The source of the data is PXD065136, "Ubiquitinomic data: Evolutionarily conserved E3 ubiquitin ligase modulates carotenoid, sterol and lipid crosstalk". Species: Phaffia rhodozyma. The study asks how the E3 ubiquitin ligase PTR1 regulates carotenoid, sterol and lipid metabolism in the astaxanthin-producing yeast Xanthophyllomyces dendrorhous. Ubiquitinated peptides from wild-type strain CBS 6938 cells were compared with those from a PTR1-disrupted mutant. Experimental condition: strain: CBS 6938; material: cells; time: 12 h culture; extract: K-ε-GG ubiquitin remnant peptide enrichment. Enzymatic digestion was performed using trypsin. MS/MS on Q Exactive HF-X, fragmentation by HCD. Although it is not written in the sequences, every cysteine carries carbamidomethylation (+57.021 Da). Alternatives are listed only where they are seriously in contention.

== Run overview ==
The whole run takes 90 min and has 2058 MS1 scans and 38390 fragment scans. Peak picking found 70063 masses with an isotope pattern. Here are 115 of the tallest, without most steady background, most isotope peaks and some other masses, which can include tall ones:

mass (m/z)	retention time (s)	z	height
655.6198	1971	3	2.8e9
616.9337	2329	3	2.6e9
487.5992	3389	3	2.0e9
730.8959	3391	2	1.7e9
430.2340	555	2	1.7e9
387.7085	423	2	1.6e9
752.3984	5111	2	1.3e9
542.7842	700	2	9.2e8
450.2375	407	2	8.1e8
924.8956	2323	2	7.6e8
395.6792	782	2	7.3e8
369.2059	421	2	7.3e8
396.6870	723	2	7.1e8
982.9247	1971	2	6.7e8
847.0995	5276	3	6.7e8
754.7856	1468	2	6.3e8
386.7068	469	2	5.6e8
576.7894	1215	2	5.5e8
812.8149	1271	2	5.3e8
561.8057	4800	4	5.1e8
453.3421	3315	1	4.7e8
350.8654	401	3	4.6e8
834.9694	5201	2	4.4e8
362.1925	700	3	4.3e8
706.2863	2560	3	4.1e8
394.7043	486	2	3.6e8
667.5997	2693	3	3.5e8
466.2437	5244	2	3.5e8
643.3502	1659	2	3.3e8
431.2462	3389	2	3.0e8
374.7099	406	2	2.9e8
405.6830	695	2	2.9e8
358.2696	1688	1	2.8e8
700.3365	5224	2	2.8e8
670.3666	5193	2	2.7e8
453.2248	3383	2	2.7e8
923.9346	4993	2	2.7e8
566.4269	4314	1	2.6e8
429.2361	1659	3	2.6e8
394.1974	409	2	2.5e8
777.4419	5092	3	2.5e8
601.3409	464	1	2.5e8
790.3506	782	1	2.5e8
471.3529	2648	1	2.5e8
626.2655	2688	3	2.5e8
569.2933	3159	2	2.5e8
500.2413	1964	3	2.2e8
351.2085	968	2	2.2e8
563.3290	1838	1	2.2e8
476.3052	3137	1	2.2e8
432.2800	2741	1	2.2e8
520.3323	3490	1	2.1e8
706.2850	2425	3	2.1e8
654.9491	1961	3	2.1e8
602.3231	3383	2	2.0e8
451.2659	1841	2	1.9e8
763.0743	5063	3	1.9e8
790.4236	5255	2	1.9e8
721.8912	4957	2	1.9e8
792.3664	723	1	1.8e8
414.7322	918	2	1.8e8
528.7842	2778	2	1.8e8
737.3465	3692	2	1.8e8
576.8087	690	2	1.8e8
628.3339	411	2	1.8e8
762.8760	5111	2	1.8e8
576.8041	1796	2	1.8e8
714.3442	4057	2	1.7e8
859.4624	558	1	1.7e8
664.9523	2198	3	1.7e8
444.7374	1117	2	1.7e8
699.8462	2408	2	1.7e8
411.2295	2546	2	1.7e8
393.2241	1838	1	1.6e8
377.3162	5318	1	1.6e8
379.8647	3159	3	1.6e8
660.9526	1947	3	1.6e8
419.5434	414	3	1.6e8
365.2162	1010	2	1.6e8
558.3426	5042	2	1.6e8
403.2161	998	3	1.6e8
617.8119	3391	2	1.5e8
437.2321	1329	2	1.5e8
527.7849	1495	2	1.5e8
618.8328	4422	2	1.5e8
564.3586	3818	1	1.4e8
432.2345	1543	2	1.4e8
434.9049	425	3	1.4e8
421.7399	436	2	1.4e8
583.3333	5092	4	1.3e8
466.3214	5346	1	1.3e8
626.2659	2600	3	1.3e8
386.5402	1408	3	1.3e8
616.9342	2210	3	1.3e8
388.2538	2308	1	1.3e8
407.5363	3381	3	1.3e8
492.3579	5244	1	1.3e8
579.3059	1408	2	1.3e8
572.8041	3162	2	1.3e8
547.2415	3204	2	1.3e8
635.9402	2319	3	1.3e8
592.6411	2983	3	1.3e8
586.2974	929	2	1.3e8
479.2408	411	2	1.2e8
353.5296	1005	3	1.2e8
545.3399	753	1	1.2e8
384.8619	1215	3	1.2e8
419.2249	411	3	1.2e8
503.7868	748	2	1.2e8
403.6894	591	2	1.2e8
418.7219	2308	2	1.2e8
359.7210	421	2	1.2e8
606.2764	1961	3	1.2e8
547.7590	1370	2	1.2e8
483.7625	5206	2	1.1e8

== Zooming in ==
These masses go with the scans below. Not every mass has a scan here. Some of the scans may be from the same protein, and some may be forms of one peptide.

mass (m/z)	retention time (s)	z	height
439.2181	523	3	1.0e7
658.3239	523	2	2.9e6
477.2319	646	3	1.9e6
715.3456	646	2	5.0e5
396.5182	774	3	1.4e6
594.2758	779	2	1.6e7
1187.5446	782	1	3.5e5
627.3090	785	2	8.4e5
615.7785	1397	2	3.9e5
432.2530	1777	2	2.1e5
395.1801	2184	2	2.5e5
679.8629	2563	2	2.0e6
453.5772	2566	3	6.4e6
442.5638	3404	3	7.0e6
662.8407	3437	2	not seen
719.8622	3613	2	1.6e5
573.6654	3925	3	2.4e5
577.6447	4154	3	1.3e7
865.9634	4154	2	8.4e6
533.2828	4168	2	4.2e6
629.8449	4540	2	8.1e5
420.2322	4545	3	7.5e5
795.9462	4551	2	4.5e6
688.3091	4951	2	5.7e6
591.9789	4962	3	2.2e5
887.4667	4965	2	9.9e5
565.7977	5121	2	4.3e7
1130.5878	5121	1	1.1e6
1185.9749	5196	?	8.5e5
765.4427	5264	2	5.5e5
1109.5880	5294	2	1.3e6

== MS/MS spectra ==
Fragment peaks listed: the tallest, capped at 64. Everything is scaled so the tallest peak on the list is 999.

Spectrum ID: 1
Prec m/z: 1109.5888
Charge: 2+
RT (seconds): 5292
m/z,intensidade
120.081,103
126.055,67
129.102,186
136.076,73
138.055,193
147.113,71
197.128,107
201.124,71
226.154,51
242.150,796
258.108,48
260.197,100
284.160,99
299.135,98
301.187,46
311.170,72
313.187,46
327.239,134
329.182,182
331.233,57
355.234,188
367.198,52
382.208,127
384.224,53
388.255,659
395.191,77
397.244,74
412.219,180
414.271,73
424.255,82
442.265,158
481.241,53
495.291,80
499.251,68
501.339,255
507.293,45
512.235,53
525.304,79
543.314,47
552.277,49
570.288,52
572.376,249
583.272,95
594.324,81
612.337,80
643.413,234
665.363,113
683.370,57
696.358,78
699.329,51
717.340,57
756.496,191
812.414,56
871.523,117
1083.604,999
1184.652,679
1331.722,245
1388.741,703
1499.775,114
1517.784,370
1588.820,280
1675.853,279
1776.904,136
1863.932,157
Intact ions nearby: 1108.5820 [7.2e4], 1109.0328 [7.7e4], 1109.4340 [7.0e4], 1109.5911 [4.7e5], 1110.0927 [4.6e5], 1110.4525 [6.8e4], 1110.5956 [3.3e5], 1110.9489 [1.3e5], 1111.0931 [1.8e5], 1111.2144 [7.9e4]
ID: GALLSTSAEGFTPDDIAAIGALK
Posterior probability: 99%
Labelled peaks: imm(F) 120.081, y1-H2O 129.102, y1 147.113, internal LS 201.124, b3 242.150, internal AEG 258.108, y2 260.197, internal AAIG 313.187, a4 327.239, y3 331.233, b4 355.234, y4 388.255, a5 414.271, b5-H2O 424.255, b5 442.265, y5 501.339, internal PDDIA 512.235, b6-H2O 525.304, b6 543.314, y6 572.376, internal PDDIAA 583.272, b7-H2O 612.337, y7 643.413, b8-H2O 683.370, y8 756.496, b9-H2O 812.414, y9 871.523, y11 1083.604, y12 1184.652, y13 1331.722, y14 1388.741, y15-H2O 1499.775, y15 1517.784, y16 1588.820, y17 1675.853, y18 1776.904, y19 1863.932

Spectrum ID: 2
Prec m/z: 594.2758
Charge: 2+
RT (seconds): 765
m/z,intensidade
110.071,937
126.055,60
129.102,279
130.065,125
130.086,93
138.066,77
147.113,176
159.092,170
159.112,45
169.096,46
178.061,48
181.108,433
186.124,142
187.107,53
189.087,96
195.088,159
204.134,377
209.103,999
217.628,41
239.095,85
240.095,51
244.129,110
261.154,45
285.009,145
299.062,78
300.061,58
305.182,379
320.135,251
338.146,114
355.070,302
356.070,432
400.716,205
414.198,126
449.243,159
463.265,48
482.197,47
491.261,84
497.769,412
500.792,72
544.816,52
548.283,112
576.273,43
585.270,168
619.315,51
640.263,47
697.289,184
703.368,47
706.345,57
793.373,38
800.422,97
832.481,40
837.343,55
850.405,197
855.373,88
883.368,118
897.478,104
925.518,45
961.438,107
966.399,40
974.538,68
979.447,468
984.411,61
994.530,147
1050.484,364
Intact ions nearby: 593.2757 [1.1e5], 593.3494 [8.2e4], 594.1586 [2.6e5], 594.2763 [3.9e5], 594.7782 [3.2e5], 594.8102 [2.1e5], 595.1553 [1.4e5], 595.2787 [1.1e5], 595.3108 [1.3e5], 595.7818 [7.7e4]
ID: HAEGSSAGWTGK
Posterior probability: 99%
Labelled peaks: imm(H) 110.071, y1-H2O 129.102, y1-NH3 130.086, y1 147.113, imm(W) 159.092, a2 181.108, y2-H2O 186.124, y2-NH3 187.107, y2 204.134, b2 209.103, y3 305.182, b3-H2O 320.135, b3 338.146, b5 482.197, y4 491.261, y5 548.283, parent-H2O++ 585.270, y6 619.315, b7 640.263, b8 697.289, y7 706.345, y9 850.405, a9 855.373, b9 883.368, y10-H2O 961.438, b10-H2O 966.399, y10 979.447, b10 984.411, y11 1050.484

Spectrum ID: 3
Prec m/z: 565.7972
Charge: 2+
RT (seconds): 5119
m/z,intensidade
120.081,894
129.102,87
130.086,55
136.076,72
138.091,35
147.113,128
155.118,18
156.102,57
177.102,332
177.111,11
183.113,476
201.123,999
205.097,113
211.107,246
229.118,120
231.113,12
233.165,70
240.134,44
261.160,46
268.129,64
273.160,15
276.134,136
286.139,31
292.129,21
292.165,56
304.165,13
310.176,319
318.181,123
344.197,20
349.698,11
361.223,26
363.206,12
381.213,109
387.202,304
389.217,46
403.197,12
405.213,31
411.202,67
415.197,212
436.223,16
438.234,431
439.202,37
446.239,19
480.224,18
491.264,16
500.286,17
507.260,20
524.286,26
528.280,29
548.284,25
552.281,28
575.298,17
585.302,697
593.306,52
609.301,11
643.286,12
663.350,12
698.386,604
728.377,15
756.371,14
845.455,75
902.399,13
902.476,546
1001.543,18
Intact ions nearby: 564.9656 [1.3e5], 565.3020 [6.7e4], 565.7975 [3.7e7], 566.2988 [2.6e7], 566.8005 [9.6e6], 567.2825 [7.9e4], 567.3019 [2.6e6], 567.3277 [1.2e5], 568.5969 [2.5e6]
ID: EVGFLFGAYK
Posterior probability: 99%
Labelled peaks: imm(F) 120.081, y1-H2O 129.102, y1-NH3 130.086, imm(Y) 136.076, y1 147.113, internal GF-CO 177.102, a2 201.123, internal GF 205.097, b2-H2O 211.107, b2 229.118, internal FL-CO 233.165, internal FL 261.160, b3-H2O 268.129, internal FGA 276.134, b3 286.139, internal GAY 292.129, y2-H2O 292.165, internal VGF 304.165, y2 310.176, internal GFL 318.181, y6++ 349.698, y3 381.213, internal LFGA 389.217, b4-H2O 415.197, y4 438.234, b5-H2O 528.280, y5 585.302, y6 698.386, y7 845.455, y8 902.476, y9 1001.543

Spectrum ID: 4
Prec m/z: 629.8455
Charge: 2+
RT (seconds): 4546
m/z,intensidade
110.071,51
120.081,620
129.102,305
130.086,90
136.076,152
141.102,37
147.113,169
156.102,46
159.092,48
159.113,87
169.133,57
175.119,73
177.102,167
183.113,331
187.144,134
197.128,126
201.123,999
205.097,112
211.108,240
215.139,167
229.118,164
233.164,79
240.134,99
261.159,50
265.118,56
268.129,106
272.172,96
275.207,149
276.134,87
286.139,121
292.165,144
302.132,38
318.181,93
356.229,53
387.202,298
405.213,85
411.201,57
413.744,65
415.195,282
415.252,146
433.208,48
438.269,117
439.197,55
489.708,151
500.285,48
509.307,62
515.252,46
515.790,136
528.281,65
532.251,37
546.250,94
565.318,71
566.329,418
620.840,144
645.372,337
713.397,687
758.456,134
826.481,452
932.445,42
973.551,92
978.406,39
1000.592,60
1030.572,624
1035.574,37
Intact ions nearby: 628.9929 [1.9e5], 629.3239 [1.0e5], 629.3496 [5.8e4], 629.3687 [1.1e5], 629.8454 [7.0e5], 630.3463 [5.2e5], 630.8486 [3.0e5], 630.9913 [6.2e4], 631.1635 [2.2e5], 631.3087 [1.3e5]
Compared with scan 3, this peptide measures about 128.10 Da heavier. Recurring here: scan 3's b2, b3 and y1. Shifted by that mass: that scan's y2 to 438.269 (y3 here), y3 to 509.307 (y4 here), y4 to 566.329 (y5 here), y5 to 713.397 (y6 here), y6 to 826.481 (y7 here).
ID: EVGFLFGAYKK
Posterior probability: 99%
Labelled peaks: imm(F) 120.081, y1-H2O 129.102, y1-NH3 130.086, imm(Y) 136.076, y1 147.113, internal GF-CO 177.102, a2 201.123, internal GF 205.097, b2-H2O 211.108, b2 229.118, internal FL-CO 233.164, internal FL 261.159, b3-H2O 268.129, y2 275.207, internal FGA 276.134, b3 286.139, internal YK 292.165, internal GFL 318.181, a4 405.213, y7++ 413.744, b4-H2O 415.195, b4 433.208, y3 438.269, internal FGAY 439.197, y4 509.307, y9++ 515.790, b5-H2O 528.281, y10++ 565.318, y5 566.329, parent-H2O++ 620.840, y6 713.397, y7 826.481, y8 973.551, y9 1030.572

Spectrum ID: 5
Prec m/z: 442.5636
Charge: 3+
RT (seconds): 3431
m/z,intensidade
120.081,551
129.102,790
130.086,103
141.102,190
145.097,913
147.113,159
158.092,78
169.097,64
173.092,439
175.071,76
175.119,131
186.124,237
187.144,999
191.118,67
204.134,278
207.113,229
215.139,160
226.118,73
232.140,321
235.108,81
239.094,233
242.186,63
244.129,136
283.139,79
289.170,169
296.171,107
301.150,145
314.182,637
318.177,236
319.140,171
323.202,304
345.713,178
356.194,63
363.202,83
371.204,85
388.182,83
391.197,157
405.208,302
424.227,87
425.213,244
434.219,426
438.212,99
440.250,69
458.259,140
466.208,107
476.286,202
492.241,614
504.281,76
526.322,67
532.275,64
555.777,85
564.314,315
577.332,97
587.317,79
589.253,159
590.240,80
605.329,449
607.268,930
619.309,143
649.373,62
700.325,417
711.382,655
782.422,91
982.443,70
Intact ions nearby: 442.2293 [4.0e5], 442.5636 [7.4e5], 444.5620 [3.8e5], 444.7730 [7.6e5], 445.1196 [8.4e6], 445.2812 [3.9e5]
ID: TLKDFLDSSNGK with an M+1 precursor
Posterior probability: 99%
Labelled peaks: imm(F) 120.081, y1-H2O 129.102, y1-NH3 130.086, y1 147.113, internal SS 175.071, y2-H2O 186.124, a2 187.144, y2 204.134, b2 215.139, internal LK 242.186, internal KD 244.129, y3-NH3 301.150, y3 318.177, y4-NH3 388.182, internal KDF 391.197, y4 405.208, b4-H2O 440.250, b4 458.259, y5 492.241, internal LKDF 504.281, y10++ 555.777, a5 577.332, b5-H2O 587.317, y6-H2O 589.253, y6-NH3 590.240, b5 605.329, y6 607.268, y9 982.443

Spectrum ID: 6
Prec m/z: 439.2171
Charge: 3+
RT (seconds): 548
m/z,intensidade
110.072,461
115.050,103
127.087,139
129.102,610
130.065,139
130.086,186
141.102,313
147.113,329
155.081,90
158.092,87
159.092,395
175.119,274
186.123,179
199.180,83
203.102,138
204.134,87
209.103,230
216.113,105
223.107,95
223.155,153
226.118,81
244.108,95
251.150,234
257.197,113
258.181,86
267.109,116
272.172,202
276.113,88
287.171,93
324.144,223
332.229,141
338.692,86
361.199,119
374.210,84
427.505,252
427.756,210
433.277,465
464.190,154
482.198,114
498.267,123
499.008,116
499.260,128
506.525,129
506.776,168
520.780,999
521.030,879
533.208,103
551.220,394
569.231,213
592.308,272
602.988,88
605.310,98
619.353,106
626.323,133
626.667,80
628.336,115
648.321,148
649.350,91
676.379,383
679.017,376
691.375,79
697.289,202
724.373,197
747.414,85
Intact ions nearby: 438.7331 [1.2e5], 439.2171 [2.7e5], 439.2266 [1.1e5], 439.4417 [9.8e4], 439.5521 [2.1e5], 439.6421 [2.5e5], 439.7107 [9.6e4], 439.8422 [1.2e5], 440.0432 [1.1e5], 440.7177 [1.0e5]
Compared with scan 2, this peptide measures about 128.09 Da heavier. Recurring here: scan 2's b2, b5, b8 and y1. Shifted by that mass: scan 2's y2 to 332.229 (y3 here), y3 to 433.277 (y4 here), y4 to 619.353 (y5 here), y5 to 676.379 (y6 here), y6 to 747.414 (y7 here).
ID: HAEGSSAGWTGKK
Posterior probability: 99%
Labelled peaks: imm(H) 110.072, y1-H2O 129.102, y1-NH3 130.086, y1 147.113, imm(W) 159.092, b2 209.103, y2-H2O 257.197, y2-NH3 258.181, b6-H2O++ 276.113, internal TGK 287.171, y3 332.229, y6++ 338.692, y7++ 374.210, y4 433.277, b5-H2O 464.190, b5 482.198, b6-H2O 551.220, b6 569.231, y5 619.353, y6 676.379, b8 697.289, y7 747.414

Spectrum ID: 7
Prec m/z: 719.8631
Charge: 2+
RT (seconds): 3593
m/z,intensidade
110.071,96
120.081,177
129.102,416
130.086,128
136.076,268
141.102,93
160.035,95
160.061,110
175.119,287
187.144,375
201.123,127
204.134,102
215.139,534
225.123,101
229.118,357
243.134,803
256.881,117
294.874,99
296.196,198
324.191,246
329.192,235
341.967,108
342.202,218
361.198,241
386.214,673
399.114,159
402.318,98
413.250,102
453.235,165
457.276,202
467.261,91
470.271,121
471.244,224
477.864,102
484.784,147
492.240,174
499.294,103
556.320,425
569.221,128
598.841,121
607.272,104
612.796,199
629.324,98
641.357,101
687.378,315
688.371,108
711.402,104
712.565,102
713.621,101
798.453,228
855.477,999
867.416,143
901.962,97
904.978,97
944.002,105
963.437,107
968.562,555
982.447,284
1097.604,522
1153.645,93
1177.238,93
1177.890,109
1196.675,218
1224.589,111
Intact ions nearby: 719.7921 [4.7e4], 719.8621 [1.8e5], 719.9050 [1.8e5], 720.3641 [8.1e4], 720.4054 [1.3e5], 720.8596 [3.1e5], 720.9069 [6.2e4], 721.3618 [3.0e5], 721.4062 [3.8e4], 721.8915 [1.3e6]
ID: TLK[GG]DFLDSSNGK
Posterior probability: 99%
Labelled peaks: imm(F) 120.081, y1-H2O 129.102, y1-NH3 130.086, a2 187.144, y2 204.134, b2 215.139, b3 457.276, y5 492.240, y6 607.272, y10++ 612.796, y8 867.416, y9 982.447, y10 1224.589

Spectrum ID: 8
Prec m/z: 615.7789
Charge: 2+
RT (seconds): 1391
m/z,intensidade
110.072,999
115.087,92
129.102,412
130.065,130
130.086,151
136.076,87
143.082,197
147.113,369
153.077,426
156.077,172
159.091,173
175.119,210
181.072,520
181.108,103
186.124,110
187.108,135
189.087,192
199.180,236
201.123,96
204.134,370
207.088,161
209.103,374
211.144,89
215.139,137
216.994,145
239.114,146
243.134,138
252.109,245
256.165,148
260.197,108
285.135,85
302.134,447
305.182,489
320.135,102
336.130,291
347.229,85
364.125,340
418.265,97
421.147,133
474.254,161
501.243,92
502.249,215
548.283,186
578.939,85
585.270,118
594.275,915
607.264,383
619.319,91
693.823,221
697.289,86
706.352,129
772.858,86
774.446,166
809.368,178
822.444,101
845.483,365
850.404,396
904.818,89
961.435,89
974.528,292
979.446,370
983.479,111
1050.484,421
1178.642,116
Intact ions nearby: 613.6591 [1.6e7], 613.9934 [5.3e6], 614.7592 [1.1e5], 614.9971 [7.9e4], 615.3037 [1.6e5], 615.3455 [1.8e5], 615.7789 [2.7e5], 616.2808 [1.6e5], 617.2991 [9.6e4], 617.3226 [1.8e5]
Relative to scan 2, this peptide measures about 43.01 Da heavier. The peaks in common include that scan's y2, y3, y5, y6, y7, y9, y10 and y11. Moved by the same mass: scan 2's b2 to 252.109.
ID: [Carbamyl]-HAEGSSAGWTGK
Posterior probability: 90%
Labelled peaks: imm(H) 110.072, y1-H2O 129.102, y1-NH3 130.086, y1 147.113, a1 153.077, imm(W) 159.091, b1 181.072, y2-H2O 186.124, y2-NH3 187.108, y2 204.134, b2 252.109, y3 305.182, y5 548.283, parent-NH3++ 607.264, y6 619.319, y7 706.352, y9 850.404, y10-H2O 961.435, y10 979.446, y11 1050.484

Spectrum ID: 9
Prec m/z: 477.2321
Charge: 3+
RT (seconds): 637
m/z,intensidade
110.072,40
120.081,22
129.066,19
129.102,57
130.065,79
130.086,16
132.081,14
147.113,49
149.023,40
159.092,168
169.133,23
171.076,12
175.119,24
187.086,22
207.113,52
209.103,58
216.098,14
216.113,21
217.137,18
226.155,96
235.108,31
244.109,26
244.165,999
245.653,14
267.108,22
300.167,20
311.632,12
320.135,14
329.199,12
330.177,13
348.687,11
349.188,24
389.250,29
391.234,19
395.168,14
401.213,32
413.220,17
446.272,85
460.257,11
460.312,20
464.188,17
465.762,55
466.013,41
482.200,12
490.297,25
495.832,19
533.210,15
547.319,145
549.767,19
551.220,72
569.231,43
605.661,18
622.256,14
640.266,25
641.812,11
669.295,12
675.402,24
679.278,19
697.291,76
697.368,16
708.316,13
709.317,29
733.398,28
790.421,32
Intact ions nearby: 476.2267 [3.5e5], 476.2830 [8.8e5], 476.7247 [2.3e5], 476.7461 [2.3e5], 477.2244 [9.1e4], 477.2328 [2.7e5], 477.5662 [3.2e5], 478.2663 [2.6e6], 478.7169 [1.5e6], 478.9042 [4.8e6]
Relative to scan 6, this peptide measures about 114.04 Da heavier. Shared peaks include that scan's b2, b5, b6, b8 and y1. Moved by the same mass: scan 6's y3 to 446.272, y4 to 547.319, y5 to 733.398, y6 to 790.421.
ID: HAEGSSAGWTGK[GG]K
Posterior probability: 99%
Labelled peaks: imm(H) 110.072, y1-H2O 129.102, y1-NH3 130.086, y1 147.113, imm(W) 159.092, b2 209.103, internal SAG 216.098, b7-H2O++ 311.632, b3-H2O 320.135, y2 389.250, b4 395.168, internal TGK[GG] 401.213, y3 446.272, b5-H2O 464.188, b5 482.200, y4 547.319, b6-H2O 551.220, b6 569.231, b7-H2O 622.256, b7 640.266, a8 669.295, b8-H2O 679.278, b8 697.291, y5 733.398, y6 790.421

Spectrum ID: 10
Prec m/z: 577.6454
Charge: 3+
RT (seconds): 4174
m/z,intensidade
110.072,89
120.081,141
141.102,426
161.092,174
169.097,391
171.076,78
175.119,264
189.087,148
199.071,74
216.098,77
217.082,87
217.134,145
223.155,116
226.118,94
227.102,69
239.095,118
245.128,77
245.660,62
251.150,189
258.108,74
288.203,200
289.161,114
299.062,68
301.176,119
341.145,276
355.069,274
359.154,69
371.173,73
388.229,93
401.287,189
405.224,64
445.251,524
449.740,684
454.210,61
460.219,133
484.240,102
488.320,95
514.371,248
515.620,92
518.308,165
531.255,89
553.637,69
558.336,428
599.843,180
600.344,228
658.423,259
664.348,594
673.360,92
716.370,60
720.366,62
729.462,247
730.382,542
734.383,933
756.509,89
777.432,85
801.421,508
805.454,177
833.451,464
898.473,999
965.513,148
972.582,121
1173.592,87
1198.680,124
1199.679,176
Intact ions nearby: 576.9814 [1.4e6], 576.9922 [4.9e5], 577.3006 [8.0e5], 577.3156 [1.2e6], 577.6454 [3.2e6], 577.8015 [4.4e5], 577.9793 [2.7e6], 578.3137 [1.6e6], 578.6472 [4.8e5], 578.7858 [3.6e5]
ID: HIGPLTDVPAGDIGVGGR
Posterior probability: 99%
Labelled peaks: imm(H) 110.072, internal PA-CO 141.102, internal PA 169.097, y1 175.119, internal TD-CO 189.087, internal TD-H2O 199.071, internal TD 217.082, a2 223.155, internal PAG 226.118, b2 251.150, y3 289.161, b6-H2O++ 301.176, internal PAGD 341.145, y4 388.229, b4 405.224, y5 445.251, y10++ 449.740, b5 518.308, y6 558.336, y7 673.360, b7-H2O 716.370, y8 730.382, b7 734.383, y9 801.421, a8 805.454, b8 833.451, y10 898.473, b12 1173.592

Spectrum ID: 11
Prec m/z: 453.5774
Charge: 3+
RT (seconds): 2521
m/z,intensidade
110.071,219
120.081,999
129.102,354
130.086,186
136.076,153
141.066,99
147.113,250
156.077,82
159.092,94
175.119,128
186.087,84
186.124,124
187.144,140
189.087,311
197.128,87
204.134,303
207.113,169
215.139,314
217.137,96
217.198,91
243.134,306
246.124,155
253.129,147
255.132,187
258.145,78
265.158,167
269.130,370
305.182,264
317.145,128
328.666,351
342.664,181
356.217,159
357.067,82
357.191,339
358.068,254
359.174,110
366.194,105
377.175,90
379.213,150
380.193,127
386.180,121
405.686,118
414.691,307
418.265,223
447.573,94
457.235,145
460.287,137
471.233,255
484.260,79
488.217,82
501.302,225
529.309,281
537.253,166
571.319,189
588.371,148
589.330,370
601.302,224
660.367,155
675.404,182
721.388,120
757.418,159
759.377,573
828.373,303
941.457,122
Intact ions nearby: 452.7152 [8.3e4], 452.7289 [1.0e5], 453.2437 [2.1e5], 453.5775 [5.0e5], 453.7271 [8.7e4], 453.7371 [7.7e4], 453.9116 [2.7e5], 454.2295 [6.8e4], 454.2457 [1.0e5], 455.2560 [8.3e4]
ID: HRNEFSGILTGK
Posterior probability: 99%
Labelled peaks: imm(H) 110.071, imm(F) 120.081, y1-H2O 129.102, y1-NH3 130.086, y1 147.113, y2-H2O 186.124, y2 204.134, internal SGI 258.145, b4++ 269.130, y3 305.182, b5++ 342.664, b6-H2O++ 377.175, b6++ 386.180, b7-H2O++ 405.686, b7++ 414.691, y4 418.265, parent-H2O+++ 447.573, b8++ 471.233, b4 537.253, y6 588.371, y7 675.404, b7 828.373, b8 941.457

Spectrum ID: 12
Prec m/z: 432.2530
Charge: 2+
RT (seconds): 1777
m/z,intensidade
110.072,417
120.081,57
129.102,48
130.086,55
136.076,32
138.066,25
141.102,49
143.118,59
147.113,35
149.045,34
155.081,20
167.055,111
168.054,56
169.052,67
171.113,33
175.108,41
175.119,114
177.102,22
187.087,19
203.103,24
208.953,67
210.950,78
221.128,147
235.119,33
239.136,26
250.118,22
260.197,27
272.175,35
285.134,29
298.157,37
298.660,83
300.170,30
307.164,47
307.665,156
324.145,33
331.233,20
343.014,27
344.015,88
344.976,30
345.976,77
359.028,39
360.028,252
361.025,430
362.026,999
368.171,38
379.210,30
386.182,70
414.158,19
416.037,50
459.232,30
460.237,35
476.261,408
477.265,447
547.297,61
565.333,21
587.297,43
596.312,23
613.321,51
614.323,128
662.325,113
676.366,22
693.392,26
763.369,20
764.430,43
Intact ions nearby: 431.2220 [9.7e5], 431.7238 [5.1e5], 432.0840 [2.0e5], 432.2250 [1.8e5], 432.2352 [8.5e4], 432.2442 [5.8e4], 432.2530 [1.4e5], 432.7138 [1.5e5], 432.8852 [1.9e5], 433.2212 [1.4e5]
ID: VAQYAALK
Posterior probability: 80%
Labelled peaks: y1-H2O 129.102, y1-NH3 130.086, imm(Y) 136.076, a2 143.118, y1 147.113, b2 171.113, y2 260.197, y3 331.233, y5 565.333, y6-NH3 676.366, y6 693.392, y7 764.430

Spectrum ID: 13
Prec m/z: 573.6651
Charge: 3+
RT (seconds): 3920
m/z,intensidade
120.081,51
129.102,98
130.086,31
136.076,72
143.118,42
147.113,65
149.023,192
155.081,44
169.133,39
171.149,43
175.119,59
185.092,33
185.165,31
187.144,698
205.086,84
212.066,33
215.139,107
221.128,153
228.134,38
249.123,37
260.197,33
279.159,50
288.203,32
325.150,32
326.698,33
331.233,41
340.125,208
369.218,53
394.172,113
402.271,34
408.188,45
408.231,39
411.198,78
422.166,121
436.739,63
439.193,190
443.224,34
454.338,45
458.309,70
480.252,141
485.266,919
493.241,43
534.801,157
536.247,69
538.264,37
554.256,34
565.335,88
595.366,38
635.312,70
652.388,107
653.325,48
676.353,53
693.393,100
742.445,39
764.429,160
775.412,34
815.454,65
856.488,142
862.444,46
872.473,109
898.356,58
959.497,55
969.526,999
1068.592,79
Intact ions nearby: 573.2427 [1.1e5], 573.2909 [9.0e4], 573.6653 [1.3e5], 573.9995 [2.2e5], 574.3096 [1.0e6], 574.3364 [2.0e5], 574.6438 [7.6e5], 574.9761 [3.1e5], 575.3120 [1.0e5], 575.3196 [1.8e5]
ID: KVLISGSGNVAQYAALK
Posterior probability: 90%
Labelled peaks: y1-H2O 129.102, y1-NH3 130.086, imm(Y) 136.076, y1 147.113, y2 260.197, y3 331.233, y4 402.271, b4 454.338, y5 565.335, y6 693.393, b8 742.445, y7 764.429, b9 856.488

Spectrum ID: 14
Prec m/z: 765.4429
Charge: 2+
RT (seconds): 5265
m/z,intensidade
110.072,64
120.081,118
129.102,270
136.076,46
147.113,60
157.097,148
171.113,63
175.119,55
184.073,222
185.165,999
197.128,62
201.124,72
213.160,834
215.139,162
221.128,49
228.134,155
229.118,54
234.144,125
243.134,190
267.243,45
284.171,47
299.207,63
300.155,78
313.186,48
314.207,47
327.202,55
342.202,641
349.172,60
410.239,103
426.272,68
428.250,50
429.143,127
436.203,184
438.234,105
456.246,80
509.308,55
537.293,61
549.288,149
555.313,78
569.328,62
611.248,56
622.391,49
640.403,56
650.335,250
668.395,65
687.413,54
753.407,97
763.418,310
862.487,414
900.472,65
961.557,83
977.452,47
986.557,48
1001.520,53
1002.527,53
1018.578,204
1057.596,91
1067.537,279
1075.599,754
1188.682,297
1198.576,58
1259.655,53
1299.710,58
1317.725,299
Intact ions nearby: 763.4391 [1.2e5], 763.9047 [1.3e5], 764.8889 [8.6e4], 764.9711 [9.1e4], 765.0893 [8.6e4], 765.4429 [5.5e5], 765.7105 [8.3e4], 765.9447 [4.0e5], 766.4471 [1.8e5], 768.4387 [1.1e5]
ID: VIELGGVVLTLSDSK
Posterior probability: 99%
Labelled peaks: y1-H2O 129.102, y1 147.113, internal GV 157.097, internal LG 171.113, a2 185.165, internal LT-H2O 197.128, internal LS 201.124, b2 213.160, internal LT 215.139, internal LGG 228.134, y2 234.144, internal IE 243.134, internal ELG 300.155, internal GGVV 313.186, a3 314.207, internal LGGV 327.202, b3 342.202, y3 349.172, y4 436.203, y5 549.288, b6 569.328, a7 640.403, y6 650.335, b7 668.395, y7 763.418, y8 862.487, y9 961.557, y10 1018.578, y11-H2O 1057.596, y11 1075.599, y12 1188.682, y13-H2O 1299.710, y13 1317.725

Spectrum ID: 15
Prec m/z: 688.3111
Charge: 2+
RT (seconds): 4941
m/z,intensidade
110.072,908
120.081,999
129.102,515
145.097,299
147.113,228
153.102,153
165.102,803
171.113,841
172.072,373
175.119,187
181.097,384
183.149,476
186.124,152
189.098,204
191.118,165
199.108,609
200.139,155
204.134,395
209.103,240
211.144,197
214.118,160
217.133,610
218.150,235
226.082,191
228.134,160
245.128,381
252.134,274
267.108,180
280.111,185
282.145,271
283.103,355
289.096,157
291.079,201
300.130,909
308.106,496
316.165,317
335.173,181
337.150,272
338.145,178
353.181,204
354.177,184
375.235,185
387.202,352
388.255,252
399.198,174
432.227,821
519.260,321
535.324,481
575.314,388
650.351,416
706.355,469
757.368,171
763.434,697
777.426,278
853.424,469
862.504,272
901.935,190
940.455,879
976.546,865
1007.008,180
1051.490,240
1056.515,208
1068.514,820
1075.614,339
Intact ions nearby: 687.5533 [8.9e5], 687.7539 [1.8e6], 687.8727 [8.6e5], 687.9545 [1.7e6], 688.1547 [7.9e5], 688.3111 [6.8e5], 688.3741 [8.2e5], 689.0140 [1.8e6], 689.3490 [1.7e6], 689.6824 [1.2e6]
ID: FCQSFMAELSR
Posterior probability: 99%
Labelled peaks: imm(F) 120.081, y1 175.119, a2 280.111, b2 308.106, y3 375.235, y5 575.314, y6 706.355, y7 853.424, y8 940.455, y9-NH3 1051.490, y9 1068.514
Probably co-isolated: GNQVNVIDFGLAK (2+), giving y1 147.113, b2 172.072, y2 218.150, b3 300.130, y4 388.255, b4 399.198, y5 535.324, y6 650.351, y7 763.434, y8 862.504, y9 976.546, y10 1075.614

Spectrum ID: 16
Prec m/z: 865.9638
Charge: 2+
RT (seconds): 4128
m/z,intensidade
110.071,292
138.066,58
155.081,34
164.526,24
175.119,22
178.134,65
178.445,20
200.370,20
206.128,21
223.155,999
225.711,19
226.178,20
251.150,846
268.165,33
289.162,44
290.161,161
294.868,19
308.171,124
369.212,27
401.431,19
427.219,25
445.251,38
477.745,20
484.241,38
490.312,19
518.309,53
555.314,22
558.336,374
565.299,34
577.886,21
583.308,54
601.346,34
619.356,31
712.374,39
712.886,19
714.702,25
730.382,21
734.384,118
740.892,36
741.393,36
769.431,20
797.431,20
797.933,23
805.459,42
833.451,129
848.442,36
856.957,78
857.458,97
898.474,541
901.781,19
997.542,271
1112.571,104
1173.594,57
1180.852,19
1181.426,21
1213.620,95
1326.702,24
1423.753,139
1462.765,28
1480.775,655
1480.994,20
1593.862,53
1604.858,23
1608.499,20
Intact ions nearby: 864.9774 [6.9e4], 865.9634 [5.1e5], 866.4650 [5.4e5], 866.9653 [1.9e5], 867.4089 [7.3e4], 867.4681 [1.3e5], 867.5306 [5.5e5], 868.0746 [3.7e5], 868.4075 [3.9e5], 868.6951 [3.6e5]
The same neutral mass as scan 10, at another charge. Recurring here: scan 10's b8, b12, y1, y3, y5, y6, y8 and y10.
ID: HIGPLTDVPAGDIGVGGR
Posterior probability: 99%
Labelled peaks: imm(H) 110.071, internal GP 155.081, y1 175.119, a2 223.155, b2 251.150, internal IGP 268.165, y3 289.162, b3-H2O 290.161, b3 308.171, internal GPLT 369.212, internal PLTD 427.219, y5 445.251, a5 490.312, b5 518.309, y6 558.336, b6-H2O 601.346, b6 619.356, y15++ 712.374, b15-H2O++ 712.886, y8 730.382, b7 734.384, y16++ 740.892, b16-H2O++ 741.393, y17++ 797.431, y17++ M+1 797.933, a8 805.459, b8 833.451, parent-H2O++ 856.957, parent-H2O++ M+1 857.458, y10 898.474, y11 997.542, y12 1112.571, b12 1173.594, y13 1213.620, y14 1326.702, y15 1423.753, y16-H2O 1462.765, y16 1480.775, y17 1593.862

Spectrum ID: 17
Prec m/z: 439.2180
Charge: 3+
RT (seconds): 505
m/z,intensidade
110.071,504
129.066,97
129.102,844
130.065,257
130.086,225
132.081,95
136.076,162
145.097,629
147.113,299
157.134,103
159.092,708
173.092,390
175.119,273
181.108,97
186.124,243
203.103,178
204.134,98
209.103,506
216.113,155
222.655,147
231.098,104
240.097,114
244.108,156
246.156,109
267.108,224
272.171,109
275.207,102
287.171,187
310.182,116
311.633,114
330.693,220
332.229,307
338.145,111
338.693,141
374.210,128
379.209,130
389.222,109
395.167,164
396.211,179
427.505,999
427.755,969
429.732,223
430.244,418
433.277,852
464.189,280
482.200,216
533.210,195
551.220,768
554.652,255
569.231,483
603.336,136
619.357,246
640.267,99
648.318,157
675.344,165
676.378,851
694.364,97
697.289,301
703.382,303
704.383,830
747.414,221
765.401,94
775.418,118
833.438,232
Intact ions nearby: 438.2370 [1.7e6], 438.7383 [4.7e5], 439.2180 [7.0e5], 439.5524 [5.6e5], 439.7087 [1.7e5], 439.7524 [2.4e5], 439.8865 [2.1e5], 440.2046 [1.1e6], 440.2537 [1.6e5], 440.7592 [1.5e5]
The same precursor as scan 6. Shared peaks include that scan's y1, y3, y4, y5, y6, y6++, y7 and y7++.
ID: HAEGSSAGWTGKK
Posterior probability: 99%
Labelled peaks: imm(H) 110.071, internal AG 129.066, y1-H2O 129.102, y1-NH3 130.086, y1 147.113, imm(W) 159.092, a2 181.108, internal GK 186.124, b2 209.103, internal GW-CO 216.113, internal GW 244.108, y2 275.207, internal TGK 287.171, y5++ 310.182, b7-H2O++ 311.633, y3 332.229, b3 338.145, y6++ 338.693, y7++ 374.210, b4 395.167, y4 433.277, b5-H2O 464.189, b5 482.200, b6-H2O 551.220, b6 569.231, y5 619.357, b7 640.267, y6 676.378, b8 697.289, y7 747.414

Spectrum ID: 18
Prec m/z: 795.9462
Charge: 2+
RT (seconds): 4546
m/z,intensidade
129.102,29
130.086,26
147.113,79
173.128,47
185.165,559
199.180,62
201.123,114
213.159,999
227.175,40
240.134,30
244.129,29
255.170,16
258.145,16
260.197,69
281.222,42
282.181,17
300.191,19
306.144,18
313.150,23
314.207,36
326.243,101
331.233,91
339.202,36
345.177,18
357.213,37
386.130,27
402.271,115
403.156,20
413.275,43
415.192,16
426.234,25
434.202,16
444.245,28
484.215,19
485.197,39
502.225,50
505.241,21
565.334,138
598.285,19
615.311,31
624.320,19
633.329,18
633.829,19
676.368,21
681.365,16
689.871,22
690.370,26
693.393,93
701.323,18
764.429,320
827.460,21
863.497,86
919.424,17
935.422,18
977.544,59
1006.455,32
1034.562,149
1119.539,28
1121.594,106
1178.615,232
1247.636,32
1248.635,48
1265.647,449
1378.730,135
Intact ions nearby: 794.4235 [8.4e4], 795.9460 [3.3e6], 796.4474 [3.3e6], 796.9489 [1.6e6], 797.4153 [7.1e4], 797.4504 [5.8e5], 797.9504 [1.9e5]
Against scan 13, this peptide measures about 128.10 Da lighter. Recurring here: scan 13's y1, y2, y3, y4, y5, y6 and y7. Moved by the same mass: that scan's b4 to 326.243 (b3 here).
ID: VLISGSGNVAQYAALK
Posterior probability: 99%
Labelled peaks: y1-H2O 129.102, y1-NH3 130.086, y1 147.113, internal IS-CO 173.128, a2 185.165, internal LI-CO 199.180, internal IS 201.123, b2 213.159, internal LI 227.175, internal ISG-H2O 240.134, internal ISG 258.145, y2 260.197, internal YAA 306.144, y3-NH3 314.207, b3 326.243, y3 331.233, internal ISGS 345.177, y4 402.271, b4 413.275, internal AQYA 434.202, y5 565.334, y13-H2O++ 624.320, y13++ 633.329, y13++ M+1 633.829, y6-NH3 676.368, y14++ 689.871, y14++ M+1 690.370, y6 693.393, y7 764.429, b9 827.460, y8 863.497, y9 977.544, y10 1034.562, y11 1121.594, y12 1178.615, y13-H2O 1247.636, y13-H2O M+1 1248.635, y13 1265.647, y14 1378.730

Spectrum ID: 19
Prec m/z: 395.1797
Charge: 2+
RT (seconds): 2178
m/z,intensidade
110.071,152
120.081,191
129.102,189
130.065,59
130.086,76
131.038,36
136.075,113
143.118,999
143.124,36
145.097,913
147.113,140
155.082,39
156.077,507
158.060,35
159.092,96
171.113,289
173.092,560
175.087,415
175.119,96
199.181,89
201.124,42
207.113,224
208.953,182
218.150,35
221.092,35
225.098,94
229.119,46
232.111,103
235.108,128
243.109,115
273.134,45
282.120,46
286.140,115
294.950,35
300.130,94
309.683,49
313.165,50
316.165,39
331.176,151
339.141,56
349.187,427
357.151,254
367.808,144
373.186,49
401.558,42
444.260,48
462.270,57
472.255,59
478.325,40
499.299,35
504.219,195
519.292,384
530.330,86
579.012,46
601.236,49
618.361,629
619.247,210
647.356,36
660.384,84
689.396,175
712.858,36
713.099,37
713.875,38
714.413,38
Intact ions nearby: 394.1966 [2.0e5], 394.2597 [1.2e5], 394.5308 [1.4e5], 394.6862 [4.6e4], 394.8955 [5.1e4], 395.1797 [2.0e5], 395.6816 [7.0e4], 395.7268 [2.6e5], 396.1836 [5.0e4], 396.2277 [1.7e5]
ID: GLDFGGSH
Posterior probability: 99%
Labelled peaks: imm(H) 110.071, imm(F) 120.081, a2 143.118, y1 156.077, b2 171.113, y2-H2O 225.098, y2 243.109, y3-H2O 282.120, b3 286.140, y3 300.130, y4-H2O 339.141, y4 357.151, y5 504.219, y6-H2O 601.236, y6 619.247

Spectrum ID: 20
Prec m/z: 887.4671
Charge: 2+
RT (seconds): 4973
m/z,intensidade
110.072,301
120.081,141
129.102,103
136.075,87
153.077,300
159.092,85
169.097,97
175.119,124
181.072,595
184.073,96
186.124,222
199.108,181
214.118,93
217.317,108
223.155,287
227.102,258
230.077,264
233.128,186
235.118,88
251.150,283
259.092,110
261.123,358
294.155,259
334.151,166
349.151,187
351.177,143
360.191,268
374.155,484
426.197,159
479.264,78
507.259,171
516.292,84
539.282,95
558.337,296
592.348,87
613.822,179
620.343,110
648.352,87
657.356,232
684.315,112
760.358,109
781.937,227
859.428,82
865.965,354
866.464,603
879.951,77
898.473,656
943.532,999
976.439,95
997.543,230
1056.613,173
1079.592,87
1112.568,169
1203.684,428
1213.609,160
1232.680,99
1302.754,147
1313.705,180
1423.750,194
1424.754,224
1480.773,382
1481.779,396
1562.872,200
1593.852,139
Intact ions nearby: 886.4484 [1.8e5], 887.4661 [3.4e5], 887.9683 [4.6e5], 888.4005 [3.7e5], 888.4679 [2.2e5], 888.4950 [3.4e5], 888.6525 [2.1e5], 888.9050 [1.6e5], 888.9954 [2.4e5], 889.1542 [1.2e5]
Compared with scan 10, this peptide measures about 43.01 Da heavier. Shared peaks include that scan's y1, y6 and y10. Moved by the same mass: scan 10's b2 to 294.155.
ID: [Carbamyl]-HIGPLTDVPAGDIGVGGR
Posterior probability: 90%
Labelled peaks: imm(H) 110.072, a1 153.077, y1 175.119, b1 181.072, internal GVG 214.118, b2 294.155, b3 351.177, y6 558.337, y10 898.473, y11 997.543, y12 1112.568, y13 1213.609, y15 1423.750, y15 M+1 1424.754, y16 1480.773, y16 M+1 1481.779, y17 1593.852

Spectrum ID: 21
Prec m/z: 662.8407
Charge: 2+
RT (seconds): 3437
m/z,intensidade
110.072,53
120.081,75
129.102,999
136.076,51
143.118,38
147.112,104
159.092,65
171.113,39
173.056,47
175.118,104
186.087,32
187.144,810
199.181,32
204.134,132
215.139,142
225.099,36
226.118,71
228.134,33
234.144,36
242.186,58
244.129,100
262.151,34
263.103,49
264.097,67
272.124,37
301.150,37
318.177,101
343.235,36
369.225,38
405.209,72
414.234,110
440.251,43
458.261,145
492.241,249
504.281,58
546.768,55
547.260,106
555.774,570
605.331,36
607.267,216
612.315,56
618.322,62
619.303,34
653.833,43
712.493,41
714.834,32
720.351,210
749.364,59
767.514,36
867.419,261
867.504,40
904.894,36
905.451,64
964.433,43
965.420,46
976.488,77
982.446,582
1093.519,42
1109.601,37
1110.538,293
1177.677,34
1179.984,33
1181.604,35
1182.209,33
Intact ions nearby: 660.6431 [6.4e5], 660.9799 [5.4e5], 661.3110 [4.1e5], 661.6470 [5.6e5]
Compared with scan 7, the neutral mass is about 114.04 Da lighter. The peaks in common include scan 7's b2, y2, y5, y6, y8 and y9. Moved by the same mass, divided by the ion's charge: scan 7's b3 to 343.235, y10 to 1110.538, y10++ to 555.774.
ID: TLKDFLDSSNGK
Posterior probability: 99%
Labelled peaks: imm(F) 120.081, y1-H2O 129.102, y1 147.112, a2 187.144, y2 204.134, b2 215.139, internal LK 242.186, internal KD 244.129, internal DF 263.103, y3-NH3 301.150, y3 318.177, b3 343.235, y4 405.209, b4-H2O 440.251, b4 458.261, y5 492.241, internal LKDF 504.281, y10-H2O++ 546.768, y10-NH3++ 547.260, y10++ 555.774, b5 605.331, y6 607.267, y11++ 612.315, parent-H2O++ 653.833, y7 720.351, y8 867.419, y9-H2O 964.433, y9-NH3 965.420, y9 982.446, y10-NH3 1093.519, y10 1110.538

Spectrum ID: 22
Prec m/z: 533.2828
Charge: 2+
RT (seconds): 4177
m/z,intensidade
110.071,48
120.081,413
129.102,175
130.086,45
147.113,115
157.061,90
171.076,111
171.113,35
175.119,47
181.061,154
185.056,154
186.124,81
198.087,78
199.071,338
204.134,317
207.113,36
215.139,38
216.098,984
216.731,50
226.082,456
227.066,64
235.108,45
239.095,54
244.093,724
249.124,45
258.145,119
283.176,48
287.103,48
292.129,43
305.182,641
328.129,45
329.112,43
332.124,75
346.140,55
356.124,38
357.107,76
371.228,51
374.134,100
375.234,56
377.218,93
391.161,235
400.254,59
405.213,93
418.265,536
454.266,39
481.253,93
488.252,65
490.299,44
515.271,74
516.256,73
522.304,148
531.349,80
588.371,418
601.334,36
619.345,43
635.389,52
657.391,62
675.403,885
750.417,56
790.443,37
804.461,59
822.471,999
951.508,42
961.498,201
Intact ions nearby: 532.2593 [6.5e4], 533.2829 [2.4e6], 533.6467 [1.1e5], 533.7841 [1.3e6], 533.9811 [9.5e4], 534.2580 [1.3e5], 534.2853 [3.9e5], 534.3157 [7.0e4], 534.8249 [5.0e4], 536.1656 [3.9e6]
Against scan 11, the neutral mass is about 293.16 Da lighter. The peaks in common include that scan's y1, y2, y3, y4, y6 and y7. Moved by the same mass: scan 11's b4 to 244.093 (b2 here).
ID: NEFSGILTGK
Posterior probability: 99%
Labelled peaks: imm(F) 120.081, y1-H2O 129.102, y1-NH3 130.086, y1 147.113, internal GI 171.113, y2-H2O 186.124, y2 204.134, internal FS-CO 207.113, internal LT 215.139, a2 216.098, b2-H2O 226.082, b2-NH3 227.066, internal FS 235.108, b2 244.093, internal SGI 258.145, internal FSG 292.129, y3 305.182, internal SGIL 371.228, b3-NH3 374.134, b3 391.161, y4-H2O 400.254, internal FSGI 405.213, y4 418.265, y5 531.349, y6 588.371, y7-H2O 657.391, y7 675.403, y8-H2O 804.461, y8 822.471, y9 951.508

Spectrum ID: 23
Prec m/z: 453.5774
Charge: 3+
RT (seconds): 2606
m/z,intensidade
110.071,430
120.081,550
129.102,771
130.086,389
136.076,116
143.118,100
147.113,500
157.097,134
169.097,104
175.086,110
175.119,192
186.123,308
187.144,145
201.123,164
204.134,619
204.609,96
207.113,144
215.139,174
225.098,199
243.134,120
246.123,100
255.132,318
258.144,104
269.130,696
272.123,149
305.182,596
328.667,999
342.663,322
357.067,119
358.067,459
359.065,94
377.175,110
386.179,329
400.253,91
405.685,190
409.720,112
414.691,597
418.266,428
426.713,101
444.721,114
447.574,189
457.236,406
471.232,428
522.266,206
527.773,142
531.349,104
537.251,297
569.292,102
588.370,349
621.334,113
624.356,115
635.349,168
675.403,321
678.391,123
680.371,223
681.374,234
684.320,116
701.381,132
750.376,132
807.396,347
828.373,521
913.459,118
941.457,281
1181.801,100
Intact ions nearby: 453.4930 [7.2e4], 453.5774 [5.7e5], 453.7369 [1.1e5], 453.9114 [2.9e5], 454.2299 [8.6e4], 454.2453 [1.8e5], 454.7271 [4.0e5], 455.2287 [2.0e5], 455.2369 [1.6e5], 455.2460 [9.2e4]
Same precursor as scan 11. Shared peaks include that scan's b8, b8++, y1, y2, y3, y4, y6 and y7.
ID: HRNEFSGILTGK
Posterior probability: 99%
Labelled peaks: imm(H) 110.071, imm(F) 120.081, y1-H2O 129.102, y1-NH3 130.086, y1 147.113, y2-H2O 186.123, internal LT-CO 187.144, y4-NH3++ 201.123, y2 204.134, b3++ 204.609, internal LT 215.139, internal SGI 258.144, b4++ 269.130, y3 305.182, b5++ 342.663, b6-H2O++ 377.175, b6++ 386.179, y4-H2O 400.253, b7-H2O++ 405.685, b7++ 414.691, y4 418.266, parent-H2O+++ 447.574, b8++ 471.232, b9++ 527.773, y5 531.349, b4 537.251, b10-H2O++ 569.292, y6 588.370, y7 675.403, b5 684.320, b7 828.373, a8 913.459, b8 941.457
Probably co-isolated: VGDLGNFGK (2+), giving b2 157.097, b3 272.123, y5 522.266, y6 635.349, y7 750.376, y8 807.396

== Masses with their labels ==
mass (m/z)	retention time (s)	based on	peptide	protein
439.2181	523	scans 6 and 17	HAEGSSAGWTGKK	gdhA
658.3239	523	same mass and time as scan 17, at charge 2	HAEGSSAGWTGKK	gdhA
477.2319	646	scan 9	HAEGSSAGWTGK[GG]K	gdhA
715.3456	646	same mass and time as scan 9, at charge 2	HAEGSSAGWTGK[GG]K	gdhA
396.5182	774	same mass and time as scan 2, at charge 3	HAEGSSAGWTGK	gdhA
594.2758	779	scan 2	HAEGSSAGWTGK	gdhA
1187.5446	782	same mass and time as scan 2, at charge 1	HAEGSSAGWTGK	gdhA
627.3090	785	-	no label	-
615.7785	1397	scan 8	[Carbamyl]-HAEGSSAGWTGK	gdhA
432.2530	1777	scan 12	VAQYAALK (uncertain)	gdhA, if the peptide is right
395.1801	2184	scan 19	GLDFGGSH	gdhA
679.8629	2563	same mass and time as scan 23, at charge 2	HRNEFSGILTGK	gdhA
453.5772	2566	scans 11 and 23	HRNEFSGILTGK	gdhA
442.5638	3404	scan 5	TLKDFLDSSNGK with an M+1 precursor	gdhA
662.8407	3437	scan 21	TLKDFLDSSNGK	gdhA
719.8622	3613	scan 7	TLK[GG]DFLDSSNGK	gdhA
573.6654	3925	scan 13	KVLISGSGNVAQYAALK	gdhA
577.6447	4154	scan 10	HIGPLTDVPAGDIGVGGR	gdhA
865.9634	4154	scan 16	HIGPLTDVPAGDIGVGGR	gdhA
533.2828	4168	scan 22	NEFSGILTGK	gdhA
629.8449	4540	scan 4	EVGFLFGAYKK	gdhA
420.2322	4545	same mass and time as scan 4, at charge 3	EVGFLFGAYKK	gdhA
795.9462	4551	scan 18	VLISGSGNVAQYAALK	gdhA
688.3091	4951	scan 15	FCQSFMAELSR	gdhA
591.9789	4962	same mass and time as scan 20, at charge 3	[Carbamyl]-HIGPLTDVPAGDIGVGGR	gdhA
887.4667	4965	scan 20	[Carbamyl]-HIGPLTDVPAGDIGVGGR	gdhA
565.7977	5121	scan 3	EVGFLFGAYK	gdhA
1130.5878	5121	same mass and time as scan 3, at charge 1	EVGFLFGAYK	gdhA
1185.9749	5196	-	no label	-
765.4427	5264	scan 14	VIELGGVVLTLSDSK	gdhA
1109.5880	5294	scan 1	GALLSTSAEGFTPDDIAAIGALK	gdhA

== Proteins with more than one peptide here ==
- Scans 1, 2, 3, 4, 5, 6, 7, 8, 9, 10, 11, 13, 14, 15, 16, 17, 18, 19, 20, 21, 22 and 23: 14 peptides of Glutamate dehydrogenase (gdhA, C6EVR5, Phaffia rhodozyma). These scans cover residues 130-189, 209-275 and 280-291 of its 455 residues. Scan 12 may belong here too.